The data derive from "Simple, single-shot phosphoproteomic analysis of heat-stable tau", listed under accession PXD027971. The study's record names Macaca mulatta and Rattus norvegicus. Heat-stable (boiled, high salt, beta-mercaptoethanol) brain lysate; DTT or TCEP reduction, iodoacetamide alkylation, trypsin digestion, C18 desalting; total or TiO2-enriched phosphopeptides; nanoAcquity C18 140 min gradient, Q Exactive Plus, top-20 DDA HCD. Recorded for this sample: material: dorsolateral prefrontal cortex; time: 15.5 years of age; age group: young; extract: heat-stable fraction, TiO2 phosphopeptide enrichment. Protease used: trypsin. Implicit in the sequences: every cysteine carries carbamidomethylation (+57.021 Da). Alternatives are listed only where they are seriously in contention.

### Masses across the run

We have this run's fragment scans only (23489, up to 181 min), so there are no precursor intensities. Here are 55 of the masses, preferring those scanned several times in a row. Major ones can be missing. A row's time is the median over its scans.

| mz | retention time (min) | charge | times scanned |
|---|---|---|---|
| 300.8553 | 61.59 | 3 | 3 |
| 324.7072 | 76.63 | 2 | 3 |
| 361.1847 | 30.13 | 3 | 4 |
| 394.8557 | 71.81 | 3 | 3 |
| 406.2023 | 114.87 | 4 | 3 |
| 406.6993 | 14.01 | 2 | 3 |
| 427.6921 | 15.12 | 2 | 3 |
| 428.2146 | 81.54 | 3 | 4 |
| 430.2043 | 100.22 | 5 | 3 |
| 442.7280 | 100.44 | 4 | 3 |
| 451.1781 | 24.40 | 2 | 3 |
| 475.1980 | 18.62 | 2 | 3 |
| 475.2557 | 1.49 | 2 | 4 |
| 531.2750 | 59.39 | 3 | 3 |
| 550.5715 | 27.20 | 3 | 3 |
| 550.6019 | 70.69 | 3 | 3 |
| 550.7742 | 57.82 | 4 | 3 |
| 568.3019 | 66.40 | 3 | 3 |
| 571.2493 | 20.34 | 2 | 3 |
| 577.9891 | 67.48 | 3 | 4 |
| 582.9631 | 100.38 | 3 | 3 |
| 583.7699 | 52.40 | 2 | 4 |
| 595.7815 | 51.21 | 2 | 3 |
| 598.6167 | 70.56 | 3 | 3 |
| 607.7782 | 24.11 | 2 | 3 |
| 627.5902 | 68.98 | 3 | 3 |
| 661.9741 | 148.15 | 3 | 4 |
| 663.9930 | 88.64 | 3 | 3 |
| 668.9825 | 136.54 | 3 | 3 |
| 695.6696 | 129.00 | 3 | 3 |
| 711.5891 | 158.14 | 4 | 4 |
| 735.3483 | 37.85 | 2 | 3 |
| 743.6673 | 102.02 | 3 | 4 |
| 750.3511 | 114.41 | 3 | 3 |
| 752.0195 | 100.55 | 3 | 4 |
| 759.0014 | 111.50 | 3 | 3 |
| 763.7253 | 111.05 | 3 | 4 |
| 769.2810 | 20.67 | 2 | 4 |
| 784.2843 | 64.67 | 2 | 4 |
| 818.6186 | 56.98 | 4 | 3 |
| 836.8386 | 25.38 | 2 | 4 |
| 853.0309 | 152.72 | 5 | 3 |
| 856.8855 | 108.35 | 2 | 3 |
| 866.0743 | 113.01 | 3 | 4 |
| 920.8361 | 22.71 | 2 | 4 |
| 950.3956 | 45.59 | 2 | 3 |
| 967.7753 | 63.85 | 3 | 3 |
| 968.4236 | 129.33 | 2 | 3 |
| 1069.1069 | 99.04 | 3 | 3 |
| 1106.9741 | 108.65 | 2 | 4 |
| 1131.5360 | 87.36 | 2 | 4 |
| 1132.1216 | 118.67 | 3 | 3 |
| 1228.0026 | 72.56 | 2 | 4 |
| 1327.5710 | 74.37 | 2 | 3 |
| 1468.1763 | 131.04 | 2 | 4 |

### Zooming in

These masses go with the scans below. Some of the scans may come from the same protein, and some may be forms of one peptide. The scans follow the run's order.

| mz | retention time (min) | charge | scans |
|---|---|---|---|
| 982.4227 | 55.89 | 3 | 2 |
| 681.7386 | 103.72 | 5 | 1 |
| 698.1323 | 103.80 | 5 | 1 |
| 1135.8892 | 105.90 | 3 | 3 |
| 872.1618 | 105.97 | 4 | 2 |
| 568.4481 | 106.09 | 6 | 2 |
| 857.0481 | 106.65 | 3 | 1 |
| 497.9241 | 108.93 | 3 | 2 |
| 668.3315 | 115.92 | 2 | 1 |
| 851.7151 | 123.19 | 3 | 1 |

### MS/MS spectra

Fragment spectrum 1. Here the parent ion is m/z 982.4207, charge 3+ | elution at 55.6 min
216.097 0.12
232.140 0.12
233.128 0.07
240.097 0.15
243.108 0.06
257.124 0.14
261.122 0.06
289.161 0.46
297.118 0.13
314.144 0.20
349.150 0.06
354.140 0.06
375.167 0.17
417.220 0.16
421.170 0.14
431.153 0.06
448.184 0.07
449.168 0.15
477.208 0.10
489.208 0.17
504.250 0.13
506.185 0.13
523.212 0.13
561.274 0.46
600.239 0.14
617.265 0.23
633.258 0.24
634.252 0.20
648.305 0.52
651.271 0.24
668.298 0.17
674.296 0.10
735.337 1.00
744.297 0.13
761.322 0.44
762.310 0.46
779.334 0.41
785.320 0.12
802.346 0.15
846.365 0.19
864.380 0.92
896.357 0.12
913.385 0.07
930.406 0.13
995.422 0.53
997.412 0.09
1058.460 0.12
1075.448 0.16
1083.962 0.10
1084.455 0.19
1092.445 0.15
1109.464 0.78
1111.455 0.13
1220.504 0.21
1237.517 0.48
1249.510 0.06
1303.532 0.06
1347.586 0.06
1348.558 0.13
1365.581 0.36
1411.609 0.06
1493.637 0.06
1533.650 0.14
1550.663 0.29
Peak labels: 232.14 is y2, 289.16 is y3, 417.22 is y4, 504.25 is y5, 561.27 is y6, 648.31 is y7, 735.34 is y8, 864.38 is y9, 995.42 is y10, 1109.46 is y11, 1237.52 is y12, 1365.58 is y13, 1493.64 is y14, 1550.66 is y15, 1083.96 is y20++, 216.10 is b2, 523.21 is b5, 651.27 is b6, 779.33 is b7, 846.37 is y9-H2O, 489.21 is y10-H2O++, 1092.45 is y11-NH3, 1220.50 is y12-NH3, 1348.56 is y13-NH3, 1075.45 is y20-NH3++, 448.18 is b4-H2O, 449.17 is b4-NH3, 506.19 is b5-NH3, 633.26 is b6-H2O, 634.25 is b6-NH3, 761.32 is b7-H2O, 762.31 is b7-NH3, 1249.51 is b11-H2O, 233.13 is int(PY-CO), 243.11 is int(NQ), 257.12 is int(QQ), 261.12 is int(PY), 314.14 is int(GQQ), 349.15 is int(YGQ), 375.17 is int(PYN), 477.21 is int(YGQQ), 617.27 is int(PYNNQ), 1084.46 is y20++ isotope
Putative IDs:
1. QSSYGQQPYNNQGQQQNMESSGSQGGR (0.99)
Source protein: RNA-binding protein 56 (EGK_08418, G7NH25)

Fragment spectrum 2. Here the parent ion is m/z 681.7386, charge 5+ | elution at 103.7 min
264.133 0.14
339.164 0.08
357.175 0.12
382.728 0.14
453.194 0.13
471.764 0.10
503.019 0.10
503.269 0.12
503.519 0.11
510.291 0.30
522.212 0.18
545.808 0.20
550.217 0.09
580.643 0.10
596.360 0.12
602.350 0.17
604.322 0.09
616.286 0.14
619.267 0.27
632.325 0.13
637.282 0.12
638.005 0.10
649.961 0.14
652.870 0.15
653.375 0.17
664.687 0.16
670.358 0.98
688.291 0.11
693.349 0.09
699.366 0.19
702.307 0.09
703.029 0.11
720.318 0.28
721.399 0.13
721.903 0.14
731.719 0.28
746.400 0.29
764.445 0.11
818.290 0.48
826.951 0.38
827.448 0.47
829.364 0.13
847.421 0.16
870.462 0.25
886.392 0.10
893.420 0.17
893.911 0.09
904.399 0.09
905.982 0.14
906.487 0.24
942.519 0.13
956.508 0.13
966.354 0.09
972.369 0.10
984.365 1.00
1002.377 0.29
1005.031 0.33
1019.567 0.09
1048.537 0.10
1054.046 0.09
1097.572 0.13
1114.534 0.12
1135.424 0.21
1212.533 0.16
Peak labels: 596.36 is y5, 764.45 is y7, 382.73 is y7++, 1019.57 is y10, 510.29 is y10++, 545.81 is y11++, 602.35 is y12++, 652.87 is y13++, 721.40 is y14++, 826.95 is y16++, 870.46 is y17++, 580.64 is y17+++, 905.98 is y18++, 604.32 is y18+++, 956.51 is y19++, 638.01 is y19+++, 1005.03 is y20++, 670.36 is y20+++, 1048.54 is y21++, 699.37 is y21+++, 731.72 is y22+++, 818.29 is b7, 1002.38 is b9, 720.32 is b7-H3PO4, 904.40 is b9-H3PO4, 984.37 is b9-H2O, 1114.53 is b11-H3PO4, 357.18 is int(SPTA), 453.19 is int(PPEE), 637.28 is int(PSPPEE), 653.38 is y13++ isotope, 721.90 is y14++ isotope, 827.45 is y16++ isotope, 906.49 is y18++ isotope
Putative IDs:
1. T[Phospho]PSPPEEPSPLPSPTASPNHTLAPASPAPARPR (0.65)
2. TPS[Phospho]PPEEPSPLPSPTASPNHTLAPASPAPARPR (0.35)
Source protein: Amphiphysin (AMPH, F7GZS4)

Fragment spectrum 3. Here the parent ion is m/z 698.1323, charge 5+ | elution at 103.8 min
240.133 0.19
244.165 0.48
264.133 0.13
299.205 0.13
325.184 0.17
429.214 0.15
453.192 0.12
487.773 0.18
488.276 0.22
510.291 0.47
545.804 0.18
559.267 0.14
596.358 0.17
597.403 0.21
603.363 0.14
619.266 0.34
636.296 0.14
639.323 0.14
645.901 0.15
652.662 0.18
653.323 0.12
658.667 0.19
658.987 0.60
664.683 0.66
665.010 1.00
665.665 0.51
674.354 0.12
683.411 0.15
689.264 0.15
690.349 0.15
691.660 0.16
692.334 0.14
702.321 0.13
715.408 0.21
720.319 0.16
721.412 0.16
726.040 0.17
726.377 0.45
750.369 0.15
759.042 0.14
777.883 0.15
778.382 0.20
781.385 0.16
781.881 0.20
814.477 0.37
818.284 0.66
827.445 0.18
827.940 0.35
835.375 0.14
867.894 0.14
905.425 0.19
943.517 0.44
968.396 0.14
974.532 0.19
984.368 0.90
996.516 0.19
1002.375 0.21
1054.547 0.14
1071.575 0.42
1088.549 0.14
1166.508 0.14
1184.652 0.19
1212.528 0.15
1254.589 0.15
Peak labels: 596.36 is y5, 510.29 is y10++, 545.80 is y11++, 721.41 is y14++, 1088.55 is y21++, 726.04 is y21+++, 689.26 is b6, 818.28 is b7, 1002.38 is b9, 1212.53 is b11, 720.32 is b7-H3PO4, 984.37 is b9-H2O, 240.13 is int(APA), 726.38 is y21+++ isotope
Putative IDs:
1. TPS[Phospho]PPEEPSPLPSPTAS[Phospho]PNHTLAPASPAPARPR selected as M+2 (0.15)
2. T[Phospho]PSPPEEPSPLPSPTAS[Phospho]PNHTLAPASPAPARPR selected as M+2 (0.10)
3. TPS[Phospho]PPEEPSPLPS[Phospho]PTASPNHTLAPASPAPARPR selected as M+2 (0.05)
Source protein: Amphiphysin (AMPH, F7GZS4), if the peptide is right

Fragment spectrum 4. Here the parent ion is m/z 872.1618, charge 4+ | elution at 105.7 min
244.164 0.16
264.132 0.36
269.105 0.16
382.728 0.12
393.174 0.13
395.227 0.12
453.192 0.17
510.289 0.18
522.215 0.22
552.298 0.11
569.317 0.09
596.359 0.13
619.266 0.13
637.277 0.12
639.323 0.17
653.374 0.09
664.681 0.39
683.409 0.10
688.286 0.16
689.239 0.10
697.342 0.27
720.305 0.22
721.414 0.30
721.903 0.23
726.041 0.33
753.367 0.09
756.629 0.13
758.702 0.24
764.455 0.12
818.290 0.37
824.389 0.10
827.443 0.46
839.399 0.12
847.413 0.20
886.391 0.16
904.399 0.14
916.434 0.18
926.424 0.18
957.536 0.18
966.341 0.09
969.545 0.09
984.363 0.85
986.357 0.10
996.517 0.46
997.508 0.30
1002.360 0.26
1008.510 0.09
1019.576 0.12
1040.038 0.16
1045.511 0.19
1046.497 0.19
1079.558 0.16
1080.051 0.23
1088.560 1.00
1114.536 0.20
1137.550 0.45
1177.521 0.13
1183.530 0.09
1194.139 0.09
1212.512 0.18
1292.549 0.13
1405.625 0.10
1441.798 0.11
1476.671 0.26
Peak labels: 596.36 is y5, 764.46 is y7, 382.73 is y7++, 1019.58 is y10, 510.29 is y10++, 1441.80 is y14, 721.41 is y14++, 827.44 is y16++, 1137.55 is y22++, 758.70 is y22+++, 818.29 is b7, 1212.51 is b11, 996.52 is y20-H2O++, 1040.04 is y21-H3PO4++, 1088.56 is y22-H3PO4++, 904.40 is b9-H3PO4, 984.36 is b9-H2O, 1114.54 is b11-H3PO4, 395.23 is int(PSPL), 637.28 is int(PSPPEE)
Putative IDs:
1. T[Phospho]PSPPEEPSPLPS[Phospho]PTASPN[Deamidated]HTLAPASPAPARPR (0.90)
Source protein: Amphiphysin (AMPH, F7GZS4)

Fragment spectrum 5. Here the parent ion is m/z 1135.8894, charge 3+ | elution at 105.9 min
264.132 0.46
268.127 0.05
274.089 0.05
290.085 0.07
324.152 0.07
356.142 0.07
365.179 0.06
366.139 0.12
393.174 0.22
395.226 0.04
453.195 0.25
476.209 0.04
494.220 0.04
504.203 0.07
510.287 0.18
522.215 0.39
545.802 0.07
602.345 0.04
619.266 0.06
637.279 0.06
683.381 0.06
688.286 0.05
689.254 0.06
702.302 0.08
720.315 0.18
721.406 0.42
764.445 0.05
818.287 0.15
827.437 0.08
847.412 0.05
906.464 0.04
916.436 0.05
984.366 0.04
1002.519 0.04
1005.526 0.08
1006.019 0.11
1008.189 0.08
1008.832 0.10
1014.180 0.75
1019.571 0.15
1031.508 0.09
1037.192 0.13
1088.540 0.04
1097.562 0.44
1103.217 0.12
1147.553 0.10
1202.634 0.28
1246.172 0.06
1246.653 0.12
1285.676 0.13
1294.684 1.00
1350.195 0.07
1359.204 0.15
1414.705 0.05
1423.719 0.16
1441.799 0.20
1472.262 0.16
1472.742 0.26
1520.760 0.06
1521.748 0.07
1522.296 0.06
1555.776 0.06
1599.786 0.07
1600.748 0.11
Compared with scan 4, this peptide measures about 79.97 Da lighter. The peaks in common include scan 4's y7, y10, y10++, y14, y14++ and y16++.
Peak labels: 764.45 is y7, 1019.57 is y10, 510.29 is y10++, 545.80 is y11++, 602.35 is y12++, 1441.80 is y14, 721.41 is y14++, 827.44 is y16++, 906.46 is y18++, 1002.52 is y10-NH3, 1088.54 is y22-H3PO4++, 1285.68 is y26-H3PO4++, 1350.20 is y27-H3PO4++, 1414.71 is y28-H3PO4++, 268.13 is b3-H2O, 365.18 is b4-H2O, 720.32 is b7-H2O, 1103.22 is p-H3PO4+++, 324.15 is int(PPE), 356.14 is int(PEE), 395.23 is int(PSPL), 453.20 is int(PPEE), 637.28 is int(PSPPEE)
Putative IDs:
1. TPSPPEEPSPLPSPT[Phospho]ASPN[Deamidated]HTLAPASPAPARPR (0.65)
2. T[Phospho]PSPPEEPSPLPSPTASPNHTLAPASPAPARPR selected as M+1 (0.10)
3. TPS[Phospho]PPEEPSPLPSPTASPNHTLAPASPAPARPR selected as M+1 (0.10)
Source protein: Amphiphysin (AMPH, F7GZS4)

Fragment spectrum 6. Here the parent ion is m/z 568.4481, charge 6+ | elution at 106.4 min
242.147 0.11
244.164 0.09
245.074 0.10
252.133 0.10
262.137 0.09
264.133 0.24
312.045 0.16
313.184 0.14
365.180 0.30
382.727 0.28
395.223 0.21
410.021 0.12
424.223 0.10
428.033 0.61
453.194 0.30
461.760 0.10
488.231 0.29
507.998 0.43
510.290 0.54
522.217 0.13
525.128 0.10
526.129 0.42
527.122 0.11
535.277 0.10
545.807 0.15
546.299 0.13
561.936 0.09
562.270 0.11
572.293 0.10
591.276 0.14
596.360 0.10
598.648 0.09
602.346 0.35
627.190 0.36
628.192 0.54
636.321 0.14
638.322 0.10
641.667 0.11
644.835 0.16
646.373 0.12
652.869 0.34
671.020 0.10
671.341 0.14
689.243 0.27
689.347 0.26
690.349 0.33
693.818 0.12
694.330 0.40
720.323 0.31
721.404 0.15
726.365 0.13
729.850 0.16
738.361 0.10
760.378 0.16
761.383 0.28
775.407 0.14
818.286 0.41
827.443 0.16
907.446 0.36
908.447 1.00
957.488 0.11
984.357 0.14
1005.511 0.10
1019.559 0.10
Against scan 4, the neutral mass is about 79.97 Da lighter. Shared peaks include scan 4's b7, y5, y7++, y10, y10++, y14++ and y16++.
Peak labels: 596.36 is y5, 382.73 is y7++, 461.76 is y9++, 1019.56 is y10, 510.29 is y10++, 545.81 is y11++, 602.35 is y12++, 652.87 is y13++, 721.40 is y14++, 827.44 is y16++, 638.32 is y19+++, 1005.51 is y20++, 689.24 is b6, 818.29 is b7, 365.18 is b4-H3PO4, 591.28 is b6-H3PO4, 720.32 is b7-H3PO4, 984.36 is b9-H2O, 395.22 is int(PSPL), 453.19 is int(PPEE)
Putative IDs:
1. T[Phospho]PSPPEEPSPLPSPTASPN[Deamidated]HTLAPASPAPARPR (0.80)
Source protein: Amphiphysin (AMPH, F7GZS4), if the peptide is right

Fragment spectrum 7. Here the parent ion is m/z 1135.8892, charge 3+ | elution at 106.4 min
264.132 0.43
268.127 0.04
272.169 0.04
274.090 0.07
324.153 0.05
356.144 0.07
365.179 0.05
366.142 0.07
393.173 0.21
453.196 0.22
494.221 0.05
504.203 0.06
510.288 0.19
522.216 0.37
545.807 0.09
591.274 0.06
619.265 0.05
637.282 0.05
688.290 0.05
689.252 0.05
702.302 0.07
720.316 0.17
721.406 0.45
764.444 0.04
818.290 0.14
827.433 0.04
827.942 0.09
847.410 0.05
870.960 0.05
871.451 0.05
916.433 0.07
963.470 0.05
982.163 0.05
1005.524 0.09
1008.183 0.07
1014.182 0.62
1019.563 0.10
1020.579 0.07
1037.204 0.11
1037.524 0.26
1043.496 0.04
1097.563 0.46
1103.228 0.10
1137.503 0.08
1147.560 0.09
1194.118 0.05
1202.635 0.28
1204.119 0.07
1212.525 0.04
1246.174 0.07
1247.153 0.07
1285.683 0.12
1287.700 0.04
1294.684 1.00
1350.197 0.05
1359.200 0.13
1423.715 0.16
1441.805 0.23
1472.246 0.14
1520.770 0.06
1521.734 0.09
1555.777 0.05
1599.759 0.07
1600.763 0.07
Against scan 4, the neutral mass is about 79.97 Da lighter. Recurring here: scan 4's b11, y7, y10, y10++, y14, y14++ and y16++. Shifted by that mass, divided by the ion's charge: that scan's y22++ to 1097.56.
Peak labels: 272.17 is y2, 764.44 is y7, 1019.56 is y10, 510.29 is y10++, 545.81 is y11++, 1441.81 is y14, 721.41 is y14++, 827.43 is y16++, 870.96 is y17++, 1005.52 is y20++, 1097.56 is y22++, 1202.64 is y24++, 1212.53 is b11, 1287.70 is y13-NH3, 1194.12 is y24-NH3++, 1285.68 is y26-H3PO4++, 1350.20 is y27-H3PO4++, 268.13 is b3-H2O, 365.18 is b4-H2O, 591.27 is b6-H2O, 720.32 is b7-H2O, 1103.23 is p-H3PO4+++, 324.15 is int(PPE), 356.14 is int(PEE), 453.20 is int(PPEE), 637.28 is int(PSPPEE), 827.94 is y16++ isotope
Putative IDs:
1. TPSPPEEPS[Phospho]PLPSPTASPN[Deamidated]HTLAPASPAPARPR (0.90)
Source protein: Amphiphysin (AMPH, F7GZS4)

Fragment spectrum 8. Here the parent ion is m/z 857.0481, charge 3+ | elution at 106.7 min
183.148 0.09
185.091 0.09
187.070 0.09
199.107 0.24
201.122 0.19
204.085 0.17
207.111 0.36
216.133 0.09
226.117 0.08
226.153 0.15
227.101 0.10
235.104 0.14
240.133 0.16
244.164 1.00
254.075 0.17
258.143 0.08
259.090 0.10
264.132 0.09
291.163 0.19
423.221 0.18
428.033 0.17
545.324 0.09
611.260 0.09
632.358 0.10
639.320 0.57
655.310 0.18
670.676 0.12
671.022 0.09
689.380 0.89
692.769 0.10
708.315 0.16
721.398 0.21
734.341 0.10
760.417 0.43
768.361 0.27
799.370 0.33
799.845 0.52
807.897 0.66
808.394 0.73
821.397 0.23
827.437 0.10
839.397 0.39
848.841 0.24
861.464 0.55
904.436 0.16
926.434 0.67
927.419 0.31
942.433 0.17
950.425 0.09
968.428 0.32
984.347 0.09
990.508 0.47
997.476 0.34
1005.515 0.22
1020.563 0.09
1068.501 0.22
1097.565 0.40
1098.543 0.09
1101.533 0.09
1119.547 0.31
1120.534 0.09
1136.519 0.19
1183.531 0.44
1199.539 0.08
Peak labels: 244.16 is y2, 545.32 is y5, 632.36 is y6, 689.38 is y7, 760.42 is y8, 861.46 is y9, 990.51 is y10, 1119.55 is y11, 235.10 is b2, 708.32 is b6, 821.40 is b7, 968.43 is b8, 226.15 is y2-H2O, 1101.53 is y11-H2O, 904.44 is b8-CH4SO, 950.43 is b8-H2O, 207.11 is a2
Putative IDs:
1. SFSKEELM[Oxidation]SS[Phospho]DLEETAGSTSLPK (0.50)
2. SFSKEELM[Oxidation]S[Phospho]SDLEETAGSTSLPK (0.45)
Source protein: Nucleolar protein 56 (NOP56, F6R553)

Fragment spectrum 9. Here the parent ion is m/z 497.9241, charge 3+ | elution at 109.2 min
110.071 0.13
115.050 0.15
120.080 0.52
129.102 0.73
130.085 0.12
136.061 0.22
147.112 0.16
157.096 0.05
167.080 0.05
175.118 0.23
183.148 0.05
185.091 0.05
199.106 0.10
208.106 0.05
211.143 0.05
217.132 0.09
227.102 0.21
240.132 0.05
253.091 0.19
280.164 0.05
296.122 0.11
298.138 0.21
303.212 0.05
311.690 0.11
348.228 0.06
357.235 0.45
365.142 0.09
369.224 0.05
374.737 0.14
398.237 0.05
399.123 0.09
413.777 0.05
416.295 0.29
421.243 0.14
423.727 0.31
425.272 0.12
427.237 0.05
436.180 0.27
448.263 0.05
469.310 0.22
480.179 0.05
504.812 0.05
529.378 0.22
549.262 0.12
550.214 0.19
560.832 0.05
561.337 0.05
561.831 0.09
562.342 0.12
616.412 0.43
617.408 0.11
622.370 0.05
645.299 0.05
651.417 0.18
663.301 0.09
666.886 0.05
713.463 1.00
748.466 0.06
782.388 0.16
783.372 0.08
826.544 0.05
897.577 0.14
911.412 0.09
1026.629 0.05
Peak labels: 175.12 is y1, 303.21 is y2, 416.30 is y3, 529.38 is y4, 616.41 is y5, 713.46 is y6, 357.24 is y6++, 826.54 is y7, 413.78 is y7++, 897.58 is y8, 1026.63 is y9, 562.34 is y10++, 115.05 is b2, 348.23 is y6-H2O++, 504.81 is y9-H2O++, 298.14 is int(PEA)
Putative IDs:
1. GGSS[Phospho]PEALPSLLKR (0.75)
2. GGS[Phospho]SPEALPSLLKR (0.25)
Source protein: Microtubule actin crosslinking factor 1 (MACF1, A0A5F7ZRN9)

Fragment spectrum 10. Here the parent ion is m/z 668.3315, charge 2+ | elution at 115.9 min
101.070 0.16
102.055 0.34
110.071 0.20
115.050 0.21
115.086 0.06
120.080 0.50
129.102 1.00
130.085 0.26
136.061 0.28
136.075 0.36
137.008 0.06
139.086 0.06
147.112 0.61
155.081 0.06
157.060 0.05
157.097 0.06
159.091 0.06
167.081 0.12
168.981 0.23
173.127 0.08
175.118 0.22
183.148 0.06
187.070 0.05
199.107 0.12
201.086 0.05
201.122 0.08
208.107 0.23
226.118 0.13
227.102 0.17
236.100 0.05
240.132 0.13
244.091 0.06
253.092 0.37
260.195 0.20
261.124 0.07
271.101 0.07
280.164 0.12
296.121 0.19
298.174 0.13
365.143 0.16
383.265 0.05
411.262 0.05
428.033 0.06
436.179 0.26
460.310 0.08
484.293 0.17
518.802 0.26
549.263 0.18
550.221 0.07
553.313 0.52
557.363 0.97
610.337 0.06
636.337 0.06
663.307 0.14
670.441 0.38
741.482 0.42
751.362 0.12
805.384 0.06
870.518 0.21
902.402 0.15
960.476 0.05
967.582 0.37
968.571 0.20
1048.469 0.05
Peak labels: 147.11 is y1, 260.20 is y2, 460.31 is y4, 557.36 is y5, 670.44 is y6, 741.48 is y7, 870.52 is y8, 967.58 is y9, 484.29 is y9++, 115.05 is b2, 129.10 is y1-H2O, 130.09 is y1-NH3, 518.80 is y10-H3PO4++, 271.10 is b4-H3PO4, 280.16 is int(LPS-H2O), 298.17 is int(LPS), 102.06 is imm E
Putative IDs:
1. GGSS[Phospho]PEALPSLLK (0.95)
Source protein: Microtubule actin crosslinking factor 1 (MACF1, A0A5F7ZRN9)

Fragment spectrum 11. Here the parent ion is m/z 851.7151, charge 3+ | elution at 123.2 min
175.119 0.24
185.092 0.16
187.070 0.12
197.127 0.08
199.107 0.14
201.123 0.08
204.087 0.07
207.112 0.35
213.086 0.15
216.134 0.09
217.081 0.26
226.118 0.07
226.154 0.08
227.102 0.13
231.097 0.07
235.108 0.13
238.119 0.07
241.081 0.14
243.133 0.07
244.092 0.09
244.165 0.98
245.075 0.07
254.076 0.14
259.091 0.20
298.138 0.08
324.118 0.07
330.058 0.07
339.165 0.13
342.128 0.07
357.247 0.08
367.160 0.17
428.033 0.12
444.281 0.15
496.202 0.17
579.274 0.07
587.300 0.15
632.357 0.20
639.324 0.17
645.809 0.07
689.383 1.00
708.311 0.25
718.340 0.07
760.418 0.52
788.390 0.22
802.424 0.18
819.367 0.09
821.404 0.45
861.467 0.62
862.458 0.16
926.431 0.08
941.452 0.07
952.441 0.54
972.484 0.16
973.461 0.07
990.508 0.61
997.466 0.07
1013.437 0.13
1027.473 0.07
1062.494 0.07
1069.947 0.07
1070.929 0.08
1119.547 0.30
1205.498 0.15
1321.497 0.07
Peak labels: 244.17 is y2, 357.25 is y3, 444.28 is y4, 632.36 is y6, 689.38 is y7, 760.42 is y8, 861.47 is y9, 990.51 is y10, 1119.55 is y11, 235.11 is b2, 579.27 is b5, 708.31 is b6, 821.40 is b7, 952.44 is b8, 1321.50 is b11, 226.15 is y2-H2O, 972.48 is y10-H2O, 207.11 is a2, 201.12 is int(SL), 213.09 is int(ET-H2O), 216.13 is int(SK), 231.10 is int(ET), 241.08 is int(EE-H2O), 243.13 is int(EL), 259.09 is int(EE)
Putative IDs:
1. SFSKEELMSS[Phospho]DLEETAGSTSLPK (0.55)
2. SFSKEELMS[Phospho]SDLEETAGSTSLPK (0.40)
Source protein: Nucleolar protein 56 (NOP56, F6R553)

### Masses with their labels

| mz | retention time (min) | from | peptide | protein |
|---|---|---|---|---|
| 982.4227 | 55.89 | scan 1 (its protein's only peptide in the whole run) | QSSYGQQPYNNQGQQQNMESSGSQGGR | RNA-binding protein 56 (G7NH25) (rests on one peptide) |
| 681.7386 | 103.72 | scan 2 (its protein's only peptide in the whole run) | T[Phospho]PSPPEEPSPLPSPTASPNHTLAPASPAPARPR (site uncertain) | AMPH (rests on one peptide) |
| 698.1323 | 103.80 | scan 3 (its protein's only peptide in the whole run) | TPS[Phospho]PPEEPSPLPSPTAS[Phospho]PNHTLAPASPAPARPR selected as M+2 (only a guess) | AMPH, if the peptide is right (rests on one peptide) |
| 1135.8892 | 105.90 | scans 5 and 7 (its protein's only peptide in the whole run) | TPSPPEEPS[Phospho]PLPSPTASPN[Deamidated]HTLAPASPAPARPR | AMPH (rests on one peptide) |
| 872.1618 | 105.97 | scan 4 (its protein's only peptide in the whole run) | T[Phospho]PSPPEEPSPLPS[Phospho]PTASPN[Deamidated]HTLAPASPAPARPR | AMPH (rests on one peptide) |
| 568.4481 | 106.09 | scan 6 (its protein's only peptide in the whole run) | T[Phospho]PSPPEEPSPLPSPTASPN[Deamidated]HTLAPASPAPARPR (uncertain) | AMPH, if the peptide is right (rests on one peptide) |
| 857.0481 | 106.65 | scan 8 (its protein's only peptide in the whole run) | SFSKEELM[Oxidation]SS[Phospho]DLEETAGSTSLPK (site uncertain) | NOP56 (rests on one peptide) |
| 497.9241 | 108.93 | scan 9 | GGSS[Phospho]PEALPSLLKR (site uncertain) | MACF1 |
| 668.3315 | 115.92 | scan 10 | GGSS[Phospho]PEALPSLLK | MACF1 |
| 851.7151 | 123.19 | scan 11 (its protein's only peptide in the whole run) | SFSKEELMSS[Phospho]DLEETAGSTSLPK (site uncertain) | NOP56 (rests on one peptide) |

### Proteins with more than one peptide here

- Scans 9 and 10: 2 peptides of Microtubule actin crosslinking factor 1 (MACF1, A0A5F7ZRN9). These scans cover residues 1981-1994 of its 5611 residues.